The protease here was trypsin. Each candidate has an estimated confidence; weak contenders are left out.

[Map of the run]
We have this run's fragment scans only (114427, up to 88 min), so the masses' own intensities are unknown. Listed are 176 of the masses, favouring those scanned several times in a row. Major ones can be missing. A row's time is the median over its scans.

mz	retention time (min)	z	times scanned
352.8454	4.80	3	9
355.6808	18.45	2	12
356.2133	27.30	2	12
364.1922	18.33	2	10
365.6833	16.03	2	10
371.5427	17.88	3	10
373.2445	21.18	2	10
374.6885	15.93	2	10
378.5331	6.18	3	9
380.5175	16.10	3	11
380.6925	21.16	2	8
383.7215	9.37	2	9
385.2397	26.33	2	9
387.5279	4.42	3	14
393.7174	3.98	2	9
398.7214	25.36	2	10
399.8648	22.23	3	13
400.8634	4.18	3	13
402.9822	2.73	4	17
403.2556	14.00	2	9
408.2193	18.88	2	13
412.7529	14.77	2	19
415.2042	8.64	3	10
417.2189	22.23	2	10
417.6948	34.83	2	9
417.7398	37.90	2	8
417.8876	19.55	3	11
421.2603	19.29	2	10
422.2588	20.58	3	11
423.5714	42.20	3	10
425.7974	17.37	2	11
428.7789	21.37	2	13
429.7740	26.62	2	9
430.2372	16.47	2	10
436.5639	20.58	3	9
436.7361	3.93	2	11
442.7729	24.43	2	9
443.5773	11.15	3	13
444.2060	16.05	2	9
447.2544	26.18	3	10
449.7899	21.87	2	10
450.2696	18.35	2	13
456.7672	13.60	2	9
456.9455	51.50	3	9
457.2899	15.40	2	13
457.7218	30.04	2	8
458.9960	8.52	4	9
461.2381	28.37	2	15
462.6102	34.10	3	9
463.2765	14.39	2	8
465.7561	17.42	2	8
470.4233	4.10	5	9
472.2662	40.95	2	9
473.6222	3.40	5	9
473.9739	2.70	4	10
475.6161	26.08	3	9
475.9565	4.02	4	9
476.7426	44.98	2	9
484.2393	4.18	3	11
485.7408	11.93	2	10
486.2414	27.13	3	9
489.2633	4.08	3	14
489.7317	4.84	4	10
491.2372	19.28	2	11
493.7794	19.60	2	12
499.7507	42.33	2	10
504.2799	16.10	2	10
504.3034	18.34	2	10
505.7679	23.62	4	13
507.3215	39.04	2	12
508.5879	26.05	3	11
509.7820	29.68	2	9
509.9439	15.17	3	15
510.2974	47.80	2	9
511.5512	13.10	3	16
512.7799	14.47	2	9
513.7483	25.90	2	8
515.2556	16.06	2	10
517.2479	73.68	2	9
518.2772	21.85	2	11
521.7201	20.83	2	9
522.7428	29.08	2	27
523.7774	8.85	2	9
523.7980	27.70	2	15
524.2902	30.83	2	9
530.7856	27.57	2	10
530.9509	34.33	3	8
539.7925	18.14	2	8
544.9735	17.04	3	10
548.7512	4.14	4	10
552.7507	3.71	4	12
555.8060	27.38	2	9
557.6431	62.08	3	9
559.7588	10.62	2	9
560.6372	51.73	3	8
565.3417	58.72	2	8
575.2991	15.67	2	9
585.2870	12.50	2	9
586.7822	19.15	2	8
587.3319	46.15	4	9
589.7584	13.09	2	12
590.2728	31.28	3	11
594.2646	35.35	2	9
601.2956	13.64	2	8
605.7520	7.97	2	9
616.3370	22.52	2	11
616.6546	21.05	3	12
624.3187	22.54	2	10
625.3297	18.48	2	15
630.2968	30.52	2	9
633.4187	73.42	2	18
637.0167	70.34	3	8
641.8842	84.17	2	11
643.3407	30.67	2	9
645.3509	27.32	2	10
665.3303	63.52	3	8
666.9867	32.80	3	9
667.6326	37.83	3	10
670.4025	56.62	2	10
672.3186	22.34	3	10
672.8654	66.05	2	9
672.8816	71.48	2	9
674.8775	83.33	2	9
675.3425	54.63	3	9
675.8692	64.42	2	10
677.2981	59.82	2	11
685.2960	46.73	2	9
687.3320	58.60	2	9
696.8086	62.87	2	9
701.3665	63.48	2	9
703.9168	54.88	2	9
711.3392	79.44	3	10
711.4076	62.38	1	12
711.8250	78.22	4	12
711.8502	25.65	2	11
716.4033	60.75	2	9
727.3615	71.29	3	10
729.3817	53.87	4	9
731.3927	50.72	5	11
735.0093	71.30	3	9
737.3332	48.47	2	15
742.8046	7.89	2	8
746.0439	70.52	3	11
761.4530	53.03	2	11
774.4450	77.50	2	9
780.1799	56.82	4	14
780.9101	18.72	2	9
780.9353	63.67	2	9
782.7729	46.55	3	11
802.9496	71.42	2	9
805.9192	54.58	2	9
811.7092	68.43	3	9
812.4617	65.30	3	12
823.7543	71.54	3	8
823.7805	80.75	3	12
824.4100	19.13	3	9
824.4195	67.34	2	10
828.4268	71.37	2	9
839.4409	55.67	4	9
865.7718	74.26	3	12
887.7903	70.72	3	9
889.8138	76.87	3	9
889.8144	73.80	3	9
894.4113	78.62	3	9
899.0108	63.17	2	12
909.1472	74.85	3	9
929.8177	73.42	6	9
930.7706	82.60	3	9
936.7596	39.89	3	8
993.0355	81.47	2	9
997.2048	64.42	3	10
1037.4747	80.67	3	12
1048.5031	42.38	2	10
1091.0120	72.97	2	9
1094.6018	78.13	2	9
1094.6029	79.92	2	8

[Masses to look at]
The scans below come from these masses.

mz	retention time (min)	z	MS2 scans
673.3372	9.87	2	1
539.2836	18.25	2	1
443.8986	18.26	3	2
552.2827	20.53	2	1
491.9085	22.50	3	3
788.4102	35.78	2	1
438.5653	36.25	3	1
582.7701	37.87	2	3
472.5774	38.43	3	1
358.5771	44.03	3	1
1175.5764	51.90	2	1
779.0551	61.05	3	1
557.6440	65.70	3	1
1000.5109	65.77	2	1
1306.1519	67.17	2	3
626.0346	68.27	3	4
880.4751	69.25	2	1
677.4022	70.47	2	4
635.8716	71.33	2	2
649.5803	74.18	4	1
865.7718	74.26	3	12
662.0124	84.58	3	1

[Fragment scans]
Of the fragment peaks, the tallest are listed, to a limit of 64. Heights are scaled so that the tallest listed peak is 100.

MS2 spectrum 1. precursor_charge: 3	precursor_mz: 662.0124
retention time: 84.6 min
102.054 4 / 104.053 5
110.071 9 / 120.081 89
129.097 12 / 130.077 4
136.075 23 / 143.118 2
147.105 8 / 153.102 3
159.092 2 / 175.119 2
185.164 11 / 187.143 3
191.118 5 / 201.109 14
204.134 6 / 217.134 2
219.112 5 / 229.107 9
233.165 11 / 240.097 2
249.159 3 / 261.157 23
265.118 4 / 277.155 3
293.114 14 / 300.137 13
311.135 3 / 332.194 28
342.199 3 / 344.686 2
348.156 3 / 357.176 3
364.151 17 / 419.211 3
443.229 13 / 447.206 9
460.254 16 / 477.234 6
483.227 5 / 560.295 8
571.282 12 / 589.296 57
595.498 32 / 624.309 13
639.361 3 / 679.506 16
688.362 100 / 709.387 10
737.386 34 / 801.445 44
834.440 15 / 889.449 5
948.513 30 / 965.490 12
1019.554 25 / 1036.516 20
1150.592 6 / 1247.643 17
Proposed peptide: LLYEAFPMAFLVEQAGGK
Confidence: 99%
Could also be: nothing close
Ion assignments: immonium E (102.054) | immonium M (104.053) | immonium F (120.081) | immonium Y (136.075) | int(AF-28) (191.118) | y2 (204.134) | int(AF) (219.112) | int(LY-28) (249.159) | y3 (261.157) | int(YE-28) (265.118) | int(LY) (277.155) | int(YE) (293.114) | int(PMA) (300.137) | y4 (332.194) | int(LVE) (342.199) | y7(2+) (344.686) | int(EAF) (348.156) | int(VEQ) (357.176) | int(YEA) (364.151) | y5-17 (443.229) | int(AFPM) (447.206) | y5 (460.254) | int(LYEA) (477.234) | y6-18 (571.282) | y6 (589.296) | y7 (688.362) | a6 (709.387) | b6 (737.386) | y8 (801.445) | b7 (834.440) | y9 (948.513) | b8 (965.490) | y10 (1019.554) | b9 (1036.516) | y11 (1150.592) | y12 (1247.643)

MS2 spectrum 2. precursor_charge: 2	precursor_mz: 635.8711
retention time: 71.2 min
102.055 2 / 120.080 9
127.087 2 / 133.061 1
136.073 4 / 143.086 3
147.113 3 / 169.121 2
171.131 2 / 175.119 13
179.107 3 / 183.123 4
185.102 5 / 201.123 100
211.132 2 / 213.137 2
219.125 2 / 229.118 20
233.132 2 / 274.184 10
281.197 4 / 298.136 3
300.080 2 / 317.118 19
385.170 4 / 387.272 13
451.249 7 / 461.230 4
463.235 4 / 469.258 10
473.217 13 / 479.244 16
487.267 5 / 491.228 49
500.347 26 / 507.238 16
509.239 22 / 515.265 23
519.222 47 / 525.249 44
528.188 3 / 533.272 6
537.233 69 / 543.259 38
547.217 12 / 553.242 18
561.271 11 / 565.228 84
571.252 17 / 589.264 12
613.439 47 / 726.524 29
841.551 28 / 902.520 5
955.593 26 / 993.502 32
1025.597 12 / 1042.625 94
Proposed peptide: DISNDILLIVR
Confidence: 99%
Could also be: nothing close
Ion assignments: y1 (175.119) | a2 (201.123) | b2 (229.118) | y2 (274.184) | b3-18 (298.136) | y3 (387.272) | y5 (613.439) | y6 (726.524) | y7 (841.551) | y8 (955.593) | y9-17 (1025.597) | y9 (1042.625)

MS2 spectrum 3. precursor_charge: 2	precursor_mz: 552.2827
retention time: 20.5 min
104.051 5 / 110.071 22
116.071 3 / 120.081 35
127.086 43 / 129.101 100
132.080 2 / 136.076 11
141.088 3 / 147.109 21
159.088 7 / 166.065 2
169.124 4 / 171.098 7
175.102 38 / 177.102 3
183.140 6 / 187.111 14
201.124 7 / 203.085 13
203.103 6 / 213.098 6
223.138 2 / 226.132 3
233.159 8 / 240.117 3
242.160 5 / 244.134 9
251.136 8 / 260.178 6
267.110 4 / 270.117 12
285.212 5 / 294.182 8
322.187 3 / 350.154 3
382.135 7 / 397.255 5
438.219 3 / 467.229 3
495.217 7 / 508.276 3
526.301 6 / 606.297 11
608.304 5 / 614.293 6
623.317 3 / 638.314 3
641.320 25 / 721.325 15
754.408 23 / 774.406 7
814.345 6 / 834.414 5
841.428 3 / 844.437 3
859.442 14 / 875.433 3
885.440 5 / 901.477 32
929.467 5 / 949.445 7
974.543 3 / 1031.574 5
Proposed peptide: AMFIDEHLK
Confidence: 99%
Could also be: nothing close
Ion assignments: immonium M (104.051) | immonium H (110.071) | immonium F (120.081) | y1-18 (129.101) | b2 (203.085) | b3 (350.154) | int(DEH) (382.135) | y3 (397.255) | int(IDEH) (495.217) | y4 (526.301) | y5-18 (623.317) | y5 (641.320) | y6 (754.408) | y7 (901.477)

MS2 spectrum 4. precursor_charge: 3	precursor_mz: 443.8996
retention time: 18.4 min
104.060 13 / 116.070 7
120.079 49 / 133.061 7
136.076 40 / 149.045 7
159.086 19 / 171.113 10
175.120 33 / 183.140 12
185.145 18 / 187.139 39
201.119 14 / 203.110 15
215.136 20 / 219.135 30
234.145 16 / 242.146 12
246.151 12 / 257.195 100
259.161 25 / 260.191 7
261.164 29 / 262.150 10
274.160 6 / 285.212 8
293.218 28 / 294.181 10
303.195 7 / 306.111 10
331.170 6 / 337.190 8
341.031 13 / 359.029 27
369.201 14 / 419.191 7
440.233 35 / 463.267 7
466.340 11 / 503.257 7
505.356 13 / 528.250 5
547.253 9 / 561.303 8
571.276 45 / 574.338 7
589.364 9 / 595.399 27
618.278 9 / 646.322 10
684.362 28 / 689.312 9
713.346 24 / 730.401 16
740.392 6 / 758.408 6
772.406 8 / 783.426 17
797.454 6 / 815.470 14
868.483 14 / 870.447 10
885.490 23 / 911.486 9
Proposed peptide: SAM[Oxidation]IQVLMAGHR
Confidence: 90%
Could also be: nothing close
Ion assignments: y1 (175.120) | b3 (306.111) | y3 (369.201) | b4 (419.191) | y4 (440.233) | b5 (547.253) | y5 (571.276) | b6 (646.322) | y6 (684.362) | y7 (783.426) | y8 (911.486)

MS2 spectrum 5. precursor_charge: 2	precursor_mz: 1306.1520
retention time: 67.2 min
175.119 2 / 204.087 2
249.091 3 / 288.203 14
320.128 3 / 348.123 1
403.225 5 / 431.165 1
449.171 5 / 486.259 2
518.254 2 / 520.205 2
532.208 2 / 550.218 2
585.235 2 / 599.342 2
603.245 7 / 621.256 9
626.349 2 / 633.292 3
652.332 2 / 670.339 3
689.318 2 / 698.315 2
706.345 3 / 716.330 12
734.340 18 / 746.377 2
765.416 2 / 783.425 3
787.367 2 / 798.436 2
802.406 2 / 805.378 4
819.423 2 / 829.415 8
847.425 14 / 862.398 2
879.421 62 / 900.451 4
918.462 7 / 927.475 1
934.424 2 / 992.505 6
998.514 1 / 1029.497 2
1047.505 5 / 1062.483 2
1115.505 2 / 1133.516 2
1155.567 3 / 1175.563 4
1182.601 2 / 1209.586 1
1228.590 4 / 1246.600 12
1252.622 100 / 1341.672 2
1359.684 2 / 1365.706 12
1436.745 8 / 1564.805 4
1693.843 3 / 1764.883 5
Proposed peptide: TM[Oxidation]AETALIAEQAIPYIPTYDDLR
Confidence: 99%
Could also be: nothing close
Ion assignments: y1 (175.119) | b2 (249.091) | y2 (288.203) | b3 (320.128) | int(M[Oxidation]AE) (348.123) | b4 (449.171) | y4 (518.254) | b5-18 (532.208) | b5 (550.218) | b6-18 (603.245) | b6 (621.256) | b7-64 (670.339) | a7 (706.345) | b7-18 (716.330) | b7 (734.340) | b8-64 (783.425) | a8 (819.423) | b8-18 (829.415) | b8 (847.425) | y7-17 (862.398) | y7 (879.421) | b9-18 (900.451) | b9 (918.462) | y8 (992.505) | b10-18 (1029.497) | b10 (1047.505) | y9 (1155.567) | b11 (1175.563) | b12-64 (1182.601) | b12-18 (1228.590) | b12 (1246.600) | y10 (1252.622) | b13-18 (1341.672) | b13 (1359.684) | y11 (1365.706) | y12 (1436.745) | y13 (1564.805) | y14 (1693.843) | y15 (1764.883)

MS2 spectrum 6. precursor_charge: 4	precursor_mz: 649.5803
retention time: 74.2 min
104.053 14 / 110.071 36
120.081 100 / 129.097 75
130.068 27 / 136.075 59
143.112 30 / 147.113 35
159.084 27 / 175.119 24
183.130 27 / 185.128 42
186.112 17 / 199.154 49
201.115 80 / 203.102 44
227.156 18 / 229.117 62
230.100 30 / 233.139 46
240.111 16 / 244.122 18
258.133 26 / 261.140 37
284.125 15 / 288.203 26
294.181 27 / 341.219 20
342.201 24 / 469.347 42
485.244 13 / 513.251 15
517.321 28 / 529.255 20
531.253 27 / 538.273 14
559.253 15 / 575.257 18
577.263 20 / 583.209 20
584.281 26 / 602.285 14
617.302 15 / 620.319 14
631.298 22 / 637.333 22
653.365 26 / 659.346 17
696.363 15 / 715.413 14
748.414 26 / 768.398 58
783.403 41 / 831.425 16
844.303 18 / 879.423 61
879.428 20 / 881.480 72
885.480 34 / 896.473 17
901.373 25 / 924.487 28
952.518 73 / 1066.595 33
Against scan 5, the neutral mass is about 16.00 Da lighter. Recurring here: that scan's y1, y2 and y7. Moved by the same mass: that scan's b8 to 831.425.
Proposed peptide: TMAETALIAEQAIPYIPTYDDLR
Confidence: 60%
Could also be: nothing close
Ion assignments: immonium M (104.053) | immonium Y (136.075) | y1 (175.119) | y2 (288.203) | b8 (831.425) | y7 (879.423)

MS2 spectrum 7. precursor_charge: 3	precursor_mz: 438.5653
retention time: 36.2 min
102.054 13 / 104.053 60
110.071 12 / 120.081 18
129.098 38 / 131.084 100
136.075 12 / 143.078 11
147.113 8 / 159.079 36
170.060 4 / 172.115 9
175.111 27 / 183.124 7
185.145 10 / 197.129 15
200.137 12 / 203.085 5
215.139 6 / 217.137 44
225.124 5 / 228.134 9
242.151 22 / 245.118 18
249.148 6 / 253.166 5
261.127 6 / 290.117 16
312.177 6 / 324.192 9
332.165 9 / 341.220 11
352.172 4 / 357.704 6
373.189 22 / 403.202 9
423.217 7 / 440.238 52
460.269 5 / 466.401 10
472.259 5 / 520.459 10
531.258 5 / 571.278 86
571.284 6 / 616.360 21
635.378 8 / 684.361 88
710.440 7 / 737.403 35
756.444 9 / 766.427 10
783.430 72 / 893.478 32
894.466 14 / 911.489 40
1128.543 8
Against scan 4, this peptide measures about 16.00 Da lighter. Shared peaks include scan 4's y4, y5, y6, y7 and y8. Moved by the same mass: that scan's b5 to 531.258.
Proposed peptide: SAMIQVLMAGHR
Confidence: 99%
Could also be: nothing close
Ion assignments: immonium M (104.053) | immonium H (110.071) | a2 (131.084) | b2 (159.079) | int(AM) (203.085) | int(QV) (228.134) | int(IQ) (242.151) | b3 (290.117) | y2 (312.177) | int(IQV) (341.220) | y3-17 (352.172) | int(MIQ) (373.189) | b4 (403.202) | y4 (440.238) | int(MIQV) (472.259) | b5 (531.258) | y5 (571.278) | y6 (684.361) | y7 (783.430) | y8-17 (894.466) | y8 (911.489)

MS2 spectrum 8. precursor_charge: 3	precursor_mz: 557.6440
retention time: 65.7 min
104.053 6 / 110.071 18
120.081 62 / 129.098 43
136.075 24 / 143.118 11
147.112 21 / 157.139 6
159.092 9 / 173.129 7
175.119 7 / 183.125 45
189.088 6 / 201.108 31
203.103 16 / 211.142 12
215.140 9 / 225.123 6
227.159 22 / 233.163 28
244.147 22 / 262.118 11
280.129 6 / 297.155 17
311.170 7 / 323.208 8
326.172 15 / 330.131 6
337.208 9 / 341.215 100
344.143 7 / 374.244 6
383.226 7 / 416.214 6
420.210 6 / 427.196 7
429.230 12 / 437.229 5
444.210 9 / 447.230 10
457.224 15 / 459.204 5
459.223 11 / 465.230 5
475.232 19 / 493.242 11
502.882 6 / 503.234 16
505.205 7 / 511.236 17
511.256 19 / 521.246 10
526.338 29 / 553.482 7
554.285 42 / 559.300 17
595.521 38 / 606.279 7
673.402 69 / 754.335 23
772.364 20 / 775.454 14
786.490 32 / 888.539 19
Proposed peptide: PIDLDMSILFGKPPK
Confidence: 99%
Could also be: nothing close
Ion assignments: immonium M (104.053) | immonium F (120.081) | y1 (147.112) | b2 (211.142) | y3-18 (323.208) | b3 (326.172) | y6(2+) (337.208) | y3 (341.215) | int(DLD) (344.143) | int(ILF) (374.244) | y5 (526.338) | b5 (554.285) | y6 (673.402) | b7-18 (754.335) | b7 (772.364) | y7 (786.490)

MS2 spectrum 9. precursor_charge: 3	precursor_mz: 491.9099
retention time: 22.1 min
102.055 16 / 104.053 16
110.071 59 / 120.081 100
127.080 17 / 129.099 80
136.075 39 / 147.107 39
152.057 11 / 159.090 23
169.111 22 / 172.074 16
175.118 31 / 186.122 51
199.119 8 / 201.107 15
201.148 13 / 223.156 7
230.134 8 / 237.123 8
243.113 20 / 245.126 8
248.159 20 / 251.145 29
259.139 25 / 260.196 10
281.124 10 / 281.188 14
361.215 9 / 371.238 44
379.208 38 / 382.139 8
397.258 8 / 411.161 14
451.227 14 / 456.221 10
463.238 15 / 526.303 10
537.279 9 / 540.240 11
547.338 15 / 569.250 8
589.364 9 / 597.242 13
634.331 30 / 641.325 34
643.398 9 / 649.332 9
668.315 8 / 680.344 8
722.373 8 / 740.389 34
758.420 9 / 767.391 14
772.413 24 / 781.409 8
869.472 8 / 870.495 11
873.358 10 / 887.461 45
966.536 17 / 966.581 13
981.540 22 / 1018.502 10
Proposed peptide: NVGNAMFVDEHLK
Confidence: 99%
Could also be: nothing close
Ion assignments: immonium E (102.055) | immonium M (104.053) | immonium H (110.071) | immonium F (120.081) | a2 (186.122) | y2 (260.196) | int(DEH) (382.139) | y3 (397.258) | b5 (456.221) | y4 (526.303) | b6-18 (569.250) | y5 (641.325) | y12(2+) (680.344) | y6-18 (722.373) | y6 (740.389) | y7 (887.461) | y8 (1018.502)

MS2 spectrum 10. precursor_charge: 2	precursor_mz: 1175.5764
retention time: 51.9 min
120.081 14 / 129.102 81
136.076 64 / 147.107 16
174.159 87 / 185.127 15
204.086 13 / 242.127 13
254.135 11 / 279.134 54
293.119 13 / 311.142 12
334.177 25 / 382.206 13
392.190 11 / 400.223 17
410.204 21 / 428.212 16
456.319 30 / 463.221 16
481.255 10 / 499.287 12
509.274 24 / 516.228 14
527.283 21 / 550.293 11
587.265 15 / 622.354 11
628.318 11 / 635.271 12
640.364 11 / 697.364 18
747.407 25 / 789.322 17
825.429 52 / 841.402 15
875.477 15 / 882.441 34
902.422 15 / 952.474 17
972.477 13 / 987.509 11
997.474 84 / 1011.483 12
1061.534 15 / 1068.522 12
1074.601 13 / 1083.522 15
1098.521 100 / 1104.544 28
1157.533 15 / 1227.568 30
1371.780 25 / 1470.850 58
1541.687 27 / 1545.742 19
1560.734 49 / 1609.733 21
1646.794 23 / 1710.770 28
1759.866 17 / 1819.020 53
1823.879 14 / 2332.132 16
Proposed peptide: GPSSVVITGDFDNWQGSM[Oxidation]PLVK
Confidence: 90%
Could also be: nothing close
Ion assignments: immonium F (120.081) | y1-18 (129.102) | b5-18 (410.204) | b5 (428.212) | y4 (456.319) | a6 (499.287) | b6-18 (509.274) | b6 (527.283) | b7-18 (622.354) | b7 (640.364) | y7 (747.407) | y8 (875.477) | y9 (1061.534) | y20(2+) (1098.521) | b12-18 (1157.533) | y14-64 (1545.742) | y14 (1609.733) | y15 (1710.770) | y16-64 (1759.866) | y16 (1823.879)

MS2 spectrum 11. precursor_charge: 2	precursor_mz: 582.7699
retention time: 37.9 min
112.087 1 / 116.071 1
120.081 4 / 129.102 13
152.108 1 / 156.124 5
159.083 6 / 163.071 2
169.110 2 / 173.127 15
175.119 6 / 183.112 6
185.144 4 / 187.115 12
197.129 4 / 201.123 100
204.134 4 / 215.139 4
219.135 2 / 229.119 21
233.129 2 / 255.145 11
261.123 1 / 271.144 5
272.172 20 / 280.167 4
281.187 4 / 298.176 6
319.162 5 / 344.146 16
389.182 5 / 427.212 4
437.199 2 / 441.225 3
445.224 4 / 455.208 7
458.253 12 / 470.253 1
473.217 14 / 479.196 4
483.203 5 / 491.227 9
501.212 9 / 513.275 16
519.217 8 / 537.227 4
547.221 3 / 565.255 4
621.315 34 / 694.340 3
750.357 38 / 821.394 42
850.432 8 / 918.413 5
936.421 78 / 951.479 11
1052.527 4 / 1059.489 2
Proposed peptide: DLDAEYWPR
Confidence: 99%
Could also be: nothing close
Ion assignments: immonium R-17 (112.087) | y1 (175.119) | a2 (201.123) | b2 (229.119) | y2-17 (255.145) | y2 (272.172) | b3 (344.146) | y3-17 (441.225) | y3 (458.253) | int(EYW) (479.196) | y4 (621.315) | y5 (750.357) | y6 (821.394) | y7-18 (918.413) | y7 (936.421)

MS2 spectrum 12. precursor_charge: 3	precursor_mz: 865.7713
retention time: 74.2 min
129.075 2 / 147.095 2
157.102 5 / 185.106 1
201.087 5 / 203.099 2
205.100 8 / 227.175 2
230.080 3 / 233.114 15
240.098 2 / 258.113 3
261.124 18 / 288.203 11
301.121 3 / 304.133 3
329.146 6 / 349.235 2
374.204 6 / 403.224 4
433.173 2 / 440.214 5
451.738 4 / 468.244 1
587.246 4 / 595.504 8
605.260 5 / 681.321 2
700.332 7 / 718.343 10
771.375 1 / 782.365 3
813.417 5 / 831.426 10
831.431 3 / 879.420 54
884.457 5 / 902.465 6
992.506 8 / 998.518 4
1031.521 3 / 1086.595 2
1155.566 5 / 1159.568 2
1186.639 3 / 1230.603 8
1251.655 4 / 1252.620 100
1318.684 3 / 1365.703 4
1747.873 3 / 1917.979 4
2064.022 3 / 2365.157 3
Compared with scan 5, the neutral mass is about 16.00 Da lighter. Shared peaks include scan 5's y2, y7, y8, y9, y10 and y11. Shifted by that mass: that scan's b3 to 304.133, b4 to 433.173, b6 to 605.260, b7 to 718.343, b8 to 831.426.
Proposed peptide: TMAETALIAEQAIPYIPTYDDLR
Confidence: 99%
Could also be: nothing close
Ion assignments: int(AE) (201.087) | a2 (205.100) | int(LI) (227.175) | int(PY) (261.124) | y2 (288.203) | b3 (304.133) | int(AEQ) (329.146) | b4 (433.173) | y7(2+) (440.214) | b6-18 (587.246) | b6 (605.260) | y5 (681.321) | b7-18 (700.332) | b7 (718.343) | y6 (782.365) | b8-18 (813.417) | b8 (831.426) | y7 (879.420) | b9-18 (884.457) | b9 (902.465) | y8 (992.506) | y9 (1155.566) | b11 (1159.568) | b12 (1230.603) | y10 (1252.620) | y11 (1365.703)

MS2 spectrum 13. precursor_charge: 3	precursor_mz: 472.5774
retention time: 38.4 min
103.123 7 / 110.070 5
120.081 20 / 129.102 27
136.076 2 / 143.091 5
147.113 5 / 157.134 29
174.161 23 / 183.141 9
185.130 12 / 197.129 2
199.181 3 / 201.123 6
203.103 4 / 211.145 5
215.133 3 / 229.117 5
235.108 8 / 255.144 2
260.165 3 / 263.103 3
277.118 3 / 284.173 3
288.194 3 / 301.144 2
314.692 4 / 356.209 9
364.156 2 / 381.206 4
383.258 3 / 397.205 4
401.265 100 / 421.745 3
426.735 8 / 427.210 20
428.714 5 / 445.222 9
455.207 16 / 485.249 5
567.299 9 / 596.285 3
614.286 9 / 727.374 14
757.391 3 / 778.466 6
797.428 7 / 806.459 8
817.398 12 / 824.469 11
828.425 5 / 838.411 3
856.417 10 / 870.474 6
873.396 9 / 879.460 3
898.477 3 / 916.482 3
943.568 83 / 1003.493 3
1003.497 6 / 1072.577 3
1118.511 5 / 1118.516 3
Proposed peptide: ALLDFEIENSHK
Confidence: 99%
Could also be: nothing close
Ion assignments: immonium H (110.070) | immonium F (120.081) | y1-18 (129.102) | y1 (147.113) | a2 (157.134) | b2 (185.130) | y2 (284.173) | y7(2+) (428.714) | y4 (485.249) | y5-18 (596.285) | y5 (614.286) | y6 (727.374) | y7-18 (838.411) | y7 (856.417) | y8 (1003.493) | y9 (1118.511)

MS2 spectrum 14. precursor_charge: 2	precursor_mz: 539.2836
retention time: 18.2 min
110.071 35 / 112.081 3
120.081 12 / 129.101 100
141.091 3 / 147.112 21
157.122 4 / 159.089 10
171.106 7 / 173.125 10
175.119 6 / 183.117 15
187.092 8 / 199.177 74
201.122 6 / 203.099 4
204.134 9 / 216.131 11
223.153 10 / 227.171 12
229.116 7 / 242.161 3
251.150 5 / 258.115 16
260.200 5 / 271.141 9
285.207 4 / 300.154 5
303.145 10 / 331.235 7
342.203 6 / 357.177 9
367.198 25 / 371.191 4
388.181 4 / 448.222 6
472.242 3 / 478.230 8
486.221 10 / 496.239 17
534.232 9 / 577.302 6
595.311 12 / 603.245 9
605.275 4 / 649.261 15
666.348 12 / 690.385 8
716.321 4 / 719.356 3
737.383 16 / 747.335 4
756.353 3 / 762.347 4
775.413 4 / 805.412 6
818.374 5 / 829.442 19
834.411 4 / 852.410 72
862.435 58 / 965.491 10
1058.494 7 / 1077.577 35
Proposed peptide: SKGDIMDALK
Confidence: 99%
Could also be: nothing close
Ion assignments: y1-18 (129.101) | y1 (147.112) | b2 (216.131) | y2 (260.200) | y3 (331.235) | b4 (388.181) | y5 (577.302) | y6 (690.385) | b7 (747.335) | y7 (805.412) | b8 (818.374) | y8 (862.435)
Likely also present: LIDAAVEYGK/2 at m/z 539.79, with y2 (204.134) | b3 (342.203) | y3 (367.198) | y4 (496.239) | y5 (595.311) | y6 (666.348) | y7 (737.383) | y8 (852.410) | y9 (965.491)

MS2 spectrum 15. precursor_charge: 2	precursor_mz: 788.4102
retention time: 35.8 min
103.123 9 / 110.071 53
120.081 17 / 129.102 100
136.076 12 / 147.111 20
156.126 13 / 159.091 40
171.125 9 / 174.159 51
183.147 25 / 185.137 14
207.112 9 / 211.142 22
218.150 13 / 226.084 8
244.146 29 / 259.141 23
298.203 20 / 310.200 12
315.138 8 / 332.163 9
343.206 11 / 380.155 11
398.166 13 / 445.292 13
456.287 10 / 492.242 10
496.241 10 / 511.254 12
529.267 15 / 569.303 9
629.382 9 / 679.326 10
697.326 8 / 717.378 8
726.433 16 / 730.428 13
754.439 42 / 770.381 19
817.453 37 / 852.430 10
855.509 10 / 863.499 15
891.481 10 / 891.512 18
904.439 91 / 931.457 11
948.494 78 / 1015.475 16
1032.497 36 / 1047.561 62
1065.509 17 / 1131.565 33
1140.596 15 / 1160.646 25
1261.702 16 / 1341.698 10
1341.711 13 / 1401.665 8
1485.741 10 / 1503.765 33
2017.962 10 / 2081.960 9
Proposed peptide: ENATLVMSTGVIGQR
Confidence: 99%
Could also be: nothing close
Ion assignments: b2-18 (226.084) | b4-18 (398.166) | b5-18 (511.254) | b5 (529.267) | y6 (629.382) | y7 (730.428) | y8 (817.453) | y9-17 (931.457) | y9 (948.494) | y10 (1047.561) | y11 (1160.646) | y12 (1261.702)

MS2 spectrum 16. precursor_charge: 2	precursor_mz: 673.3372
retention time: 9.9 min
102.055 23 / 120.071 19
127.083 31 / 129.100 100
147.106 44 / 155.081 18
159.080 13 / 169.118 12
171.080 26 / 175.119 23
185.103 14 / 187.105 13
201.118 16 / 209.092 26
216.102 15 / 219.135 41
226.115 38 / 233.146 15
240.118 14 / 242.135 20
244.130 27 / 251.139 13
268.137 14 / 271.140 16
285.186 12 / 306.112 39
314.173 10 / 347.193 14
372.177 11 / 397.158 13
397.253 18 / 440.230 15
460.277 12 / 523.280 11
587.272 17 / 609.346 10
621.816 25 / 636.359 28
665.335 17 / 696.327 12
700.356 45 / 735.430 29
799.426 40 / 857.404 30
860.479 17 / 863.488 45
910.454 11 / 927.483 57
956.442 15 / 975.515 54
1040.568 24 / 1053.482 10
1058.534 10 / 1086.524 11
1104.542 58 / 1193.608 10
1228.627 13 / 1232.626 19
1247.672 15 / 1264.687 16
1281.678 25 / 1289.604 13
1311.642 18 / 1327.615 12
Against scan 4, the neutral mass is about 15.98 Da heavier. Shared peaks include that scan's b3 and y1. Shifted by that mass: scan 4's y5 to 587.272, y6 to 700.356, y7 to 799.426, y8 to 927.483.
Proposed peptide: SAM[Oxidation]IQVLM[Oxidation]AGHR
Confidence: 99%
Could also be: nothing close
Ion assignments: y1 (175.119) | b3 (306.112) | y5 (587.272) | y6-64 (636.359) | y6 (700.356) | y7-64 (735.430) | y7 (799.426) | y8-64 (863.488) | y8-17 (910.454) | y8 (927.483) | y9 (1040.568)

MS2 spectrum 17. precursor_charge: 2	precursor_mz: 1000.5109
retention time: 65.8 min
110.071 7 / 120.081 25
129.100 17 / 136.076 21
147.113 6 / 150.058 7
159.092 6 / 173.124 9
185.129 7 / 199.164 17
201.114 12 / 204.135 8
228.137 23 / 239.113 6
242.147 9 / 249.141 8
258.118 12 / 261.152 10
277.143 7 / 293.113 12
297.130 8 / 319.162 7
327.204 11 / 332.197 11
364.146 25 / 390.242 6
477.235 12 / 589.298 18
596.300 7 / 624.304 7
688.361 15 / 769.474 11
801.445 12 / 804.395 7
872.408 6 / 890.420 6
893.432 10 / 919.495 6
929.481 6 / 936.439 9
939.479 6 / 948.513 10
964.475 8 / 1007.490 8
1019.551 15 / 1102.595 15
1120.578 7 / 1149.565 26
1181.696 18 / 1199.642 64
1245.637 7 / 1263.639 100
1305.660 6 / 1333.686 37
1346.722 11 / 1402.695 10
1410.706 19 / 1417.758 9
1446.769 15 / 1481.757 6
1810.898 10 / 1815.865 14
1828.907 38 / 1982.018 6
Relative to scan 1, this peptide measures about 15.99 Da heavier. Shared peaks include that scan's y2, y3, y4, y6, y7, y8, y9 and y10. Shifted by that mass: scan 1's y12 to 1263.639.
Proposed peptide: LLYEAFPM[Oxidation]AFLVEQAGGK
Confidence: 99%
Could also be: nothing close
Ion assignments: immonium F (120.081) | immonium Y (136.076) | y1 (147.113) | y2 (204.135) | y3 (261.152) | y4 (332.197) | b3 (390.242) | int(LYEA) (477.235) | y6 (589.298) | y7 (688.361) | y8 (801.445) | y9 (948.513) | y10 (1019.551) | y11-64 (1102.595) | y11-17 (1149.565) | y12-64 (1199.642) | y12-18 (1245.637) | y12 (1263.639) | y13 (1410.706) | y14 (1481.757)

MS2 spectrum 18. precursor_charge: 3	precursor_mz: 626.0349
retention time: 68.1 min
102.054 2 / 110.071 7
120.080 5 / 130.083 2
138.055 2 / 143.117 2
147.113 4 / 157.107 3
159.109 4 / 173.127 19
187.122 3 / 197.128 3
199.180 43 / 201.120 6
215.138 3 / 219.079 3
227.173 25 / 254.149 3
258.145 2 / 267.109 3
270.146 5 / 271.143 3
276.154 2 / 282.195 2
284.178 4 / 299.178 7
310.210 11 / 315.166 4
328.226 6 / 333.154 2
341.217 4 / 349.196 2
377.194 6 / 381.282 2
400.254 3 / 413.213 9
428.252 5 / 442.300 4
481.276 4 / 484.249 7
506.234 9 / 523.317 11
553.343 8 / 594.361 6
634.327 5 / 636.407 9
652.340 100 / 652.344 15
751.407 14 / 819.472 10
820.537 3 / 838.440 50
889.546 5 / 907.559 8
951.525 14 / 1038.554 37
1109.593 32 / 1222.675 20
Proposed peptide: LLTVGGILASISVPAAHEK
Confidence: 99%
Could also be: nothing close
Ion assignments: immonium E (102.054) | immonium H (110.071) | y1 (147.113) | int(VP) (197.128) | a2 (199.180) | int(LT) (215.138) | b2 (227.173) | y2-18 (258.145) | int(HE) (267.109) | y2 (276.154) | b3-18 (310.210) | int(TVGG) (315.166) | b3 (328.226) | int(GGIL) (341.217) | int(PAAH) (377.194) | y3 (413.213) | y4 (484.249) | int(PAAHE) (506.234) | y6-18 (634.327) | b7-18 (636.407) | y6 (652.340) | y7 (751.407) | y8 (838.440) | b10-18 (907.559) | y9 (951.525) | y10 (1038.554) | y11 (1109.593) | y12 (1222.675)

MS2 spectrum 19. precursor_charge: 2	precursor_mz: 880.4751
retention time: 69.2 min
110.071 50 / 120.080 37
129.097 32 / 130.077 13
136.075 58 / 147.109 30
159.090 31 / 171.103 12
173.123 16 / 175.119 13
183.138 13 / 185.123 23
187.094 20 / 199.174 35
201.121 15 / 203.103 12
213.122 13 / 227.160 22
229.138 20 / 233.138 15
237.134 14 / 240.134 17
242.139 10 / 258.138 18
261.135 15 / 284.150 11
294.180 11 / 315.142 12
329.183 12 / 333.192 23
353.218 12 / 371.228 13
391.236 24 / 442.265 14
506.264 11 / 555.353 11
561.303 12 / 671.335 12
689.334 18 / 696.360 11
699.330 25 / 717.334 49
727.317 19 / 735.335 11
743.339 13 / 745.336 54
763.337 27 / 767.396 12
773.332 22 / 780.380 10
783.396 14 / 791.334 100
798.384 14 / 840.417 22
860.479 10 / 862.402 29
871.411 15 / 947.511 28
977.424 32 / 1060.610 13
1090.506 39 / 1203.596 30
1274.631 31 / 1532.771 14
Proposed peptide: ILGSLALIDDGELDWK via the M+2 peak
Confidence: 90%
Could also be: ILGSIALIDDGELDWK via the M+2 peak - 10%
The I/L forms fit the peaks equally well.
Ion assignments for the leading candidate: immonium W (159.090) | y2 (333.192) | b4-18 (353.218) | b4 (371.228) | b6 (555.353) | y4 (561.303) | y7 (862.402) | y8 (977.424) | y9 (1090.506) | y10 (1203.596) | y11 (1274.631)

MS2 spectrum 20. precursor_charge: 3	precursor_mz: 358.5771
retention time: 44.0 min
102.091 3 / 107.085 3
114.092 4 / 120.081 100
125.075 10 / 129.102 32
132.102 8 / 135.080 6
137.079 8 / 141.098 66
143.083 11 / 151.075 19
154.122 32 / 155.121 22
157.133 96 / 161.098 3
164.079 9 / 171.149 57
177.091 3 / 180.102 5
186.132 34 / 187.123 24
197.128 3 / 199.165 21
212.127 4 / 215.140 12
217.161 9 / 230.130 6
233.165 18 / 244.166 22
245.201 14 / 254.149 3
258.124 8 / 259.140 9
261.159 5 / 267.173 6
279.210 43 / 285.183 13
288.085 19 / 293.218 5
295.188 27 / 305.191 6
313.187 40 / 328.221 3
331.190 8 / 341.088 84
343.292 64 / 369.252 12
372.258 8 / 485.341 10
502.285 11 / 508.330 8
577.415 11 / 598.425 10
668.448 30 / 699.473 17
Proposed peptide: FLLTILKPK via the M+1 peak
Confidence: 90%
Could also be: nothing close
Ion assignments: immonium F (120.081) | y1-18 (129.102) | a2 (233.165) | y2 (244.166) | b2 (261.159) | y3 (372.258) | y4 (485.341) | y5 (598.425) | y6 (699.473)

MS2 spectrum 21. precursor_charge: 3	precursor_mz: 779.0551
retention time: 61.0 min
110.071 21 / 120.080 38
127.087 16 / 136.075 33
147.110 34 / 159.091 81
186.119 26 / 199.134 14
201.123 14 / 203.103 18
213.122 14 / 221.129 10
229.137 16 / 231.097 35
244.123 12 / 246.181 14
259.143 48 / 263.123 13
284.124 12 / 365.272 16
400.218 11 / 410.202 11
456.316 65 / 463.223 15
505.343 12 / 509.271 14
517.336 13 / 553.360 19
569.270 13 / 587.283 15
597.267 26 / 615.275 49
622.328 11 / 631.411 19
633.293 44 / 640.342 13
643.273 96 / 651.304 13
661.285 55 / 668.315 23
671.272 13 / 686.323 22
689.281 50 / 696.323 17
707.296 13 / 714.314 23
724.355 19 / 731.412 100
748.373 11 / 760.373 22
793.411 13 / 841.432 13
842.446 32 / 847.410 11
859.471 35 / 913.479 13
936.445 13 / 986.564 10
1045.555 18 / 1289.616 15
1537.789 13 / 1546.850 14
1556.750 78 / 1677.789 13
Proposed peptide: GPSSVVITGDFDNWQGSMPLVK via the M+1 peak
Confidence: 90%
Could also be: nothing close
Ion assignments: immonium F (120.080) | a2 (127.087) | immonium W (159.091) | y2 (246.181) | b5-18 (410.202) | y4 (456.316) | b6-18 (509.271) | y7 (731.412) | y8-17 (842.446) | y8 (859.471) | b10 (913.479) | y9 (1045.555) | b13 (1289.616) | y15-17 (1677.789)

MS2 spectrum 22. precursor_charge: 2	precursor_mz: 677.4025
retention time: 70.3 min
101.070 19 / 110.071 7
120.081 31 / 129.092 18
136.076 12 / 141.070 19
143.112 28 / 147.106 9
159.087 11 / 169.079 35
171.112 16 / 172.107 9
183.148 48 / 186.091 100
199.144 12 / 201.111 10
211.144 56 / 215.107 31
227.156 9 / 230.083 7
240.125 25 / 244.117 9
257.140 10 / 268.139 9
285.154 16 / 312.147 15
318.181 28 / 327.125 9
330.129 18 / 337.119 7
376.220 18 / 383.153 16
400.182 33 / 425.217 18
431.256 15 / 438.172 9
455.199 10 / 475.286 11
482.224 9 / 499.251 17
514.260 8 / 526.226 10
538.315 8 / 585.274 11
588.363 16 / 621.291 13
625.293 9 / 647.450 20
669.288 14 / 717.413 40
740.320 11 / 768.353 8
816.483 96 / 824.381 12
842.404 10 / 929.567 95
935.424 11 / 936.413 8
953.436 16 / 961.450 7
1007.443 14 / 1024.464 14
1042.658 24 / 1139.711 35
Proposed peptide: VDPLIVELVTGAK
Confidence: 98%
Could also be: nothing close
Ion assignments: b2 (215.107) | y4 (376.220) | y5 (475.286) | b5 (538.315) | y6 (588.363) | y7 (717.413) | y8 (816.483) | y9 (929.567) | y10 (1042.658) | y11 (1139.711)

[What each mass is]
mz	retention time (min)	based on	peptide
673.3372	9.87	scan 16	SAM[Oxidation]IQVLM[Oxidation]AGHR
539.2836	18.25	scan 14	SKGDIMDALK
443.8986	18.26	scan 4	SAM[Oxidation]IQVLMAGHR
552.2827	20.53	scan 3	AMFIDEHLK
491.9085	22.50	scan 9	NVGNAMFVDEHLK
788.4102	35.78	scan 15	ENATLVMSTGVIGQR
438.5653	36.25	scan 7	SAMIQVLMAGHR
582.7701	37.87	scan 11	DLDAEYWPR
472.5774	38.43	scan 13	ALLDFEIENSHK
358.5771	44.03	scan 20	FLLTILKPK via the M+1 peak
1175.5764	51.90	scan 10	GPSSVVITGDFDNWQGSM[Oxidation]PLVK
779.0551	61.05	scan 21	GPSSVVITGDFDNWQGSMPLVK via the M+1 peak
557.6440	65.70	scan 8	PIDLDMSILFGKPPK
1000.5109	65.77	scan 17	LLYEAFPM[Oxidation]AFLVEQAGGK
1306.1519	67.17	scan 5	TM[Oxidation]AETALIAEQAIPYIPTYDDLR
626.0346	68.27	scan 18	LLTVGGILASISVPAAHEK
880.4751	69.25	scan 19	ILGSLALIDDGELDWK via the M+2 peak
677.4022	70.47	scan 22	VDPLIVELVTGAK
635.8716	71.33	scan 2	DISNDILLIVR
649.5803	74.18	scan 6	TMAETALIAEQAIPYIPTYDDLR (uncertain)
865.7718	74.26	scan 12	TMAETALIAEQAIPYIPTYDDLR
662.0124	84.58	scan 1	LLYEAFPMAFLVEQAGGK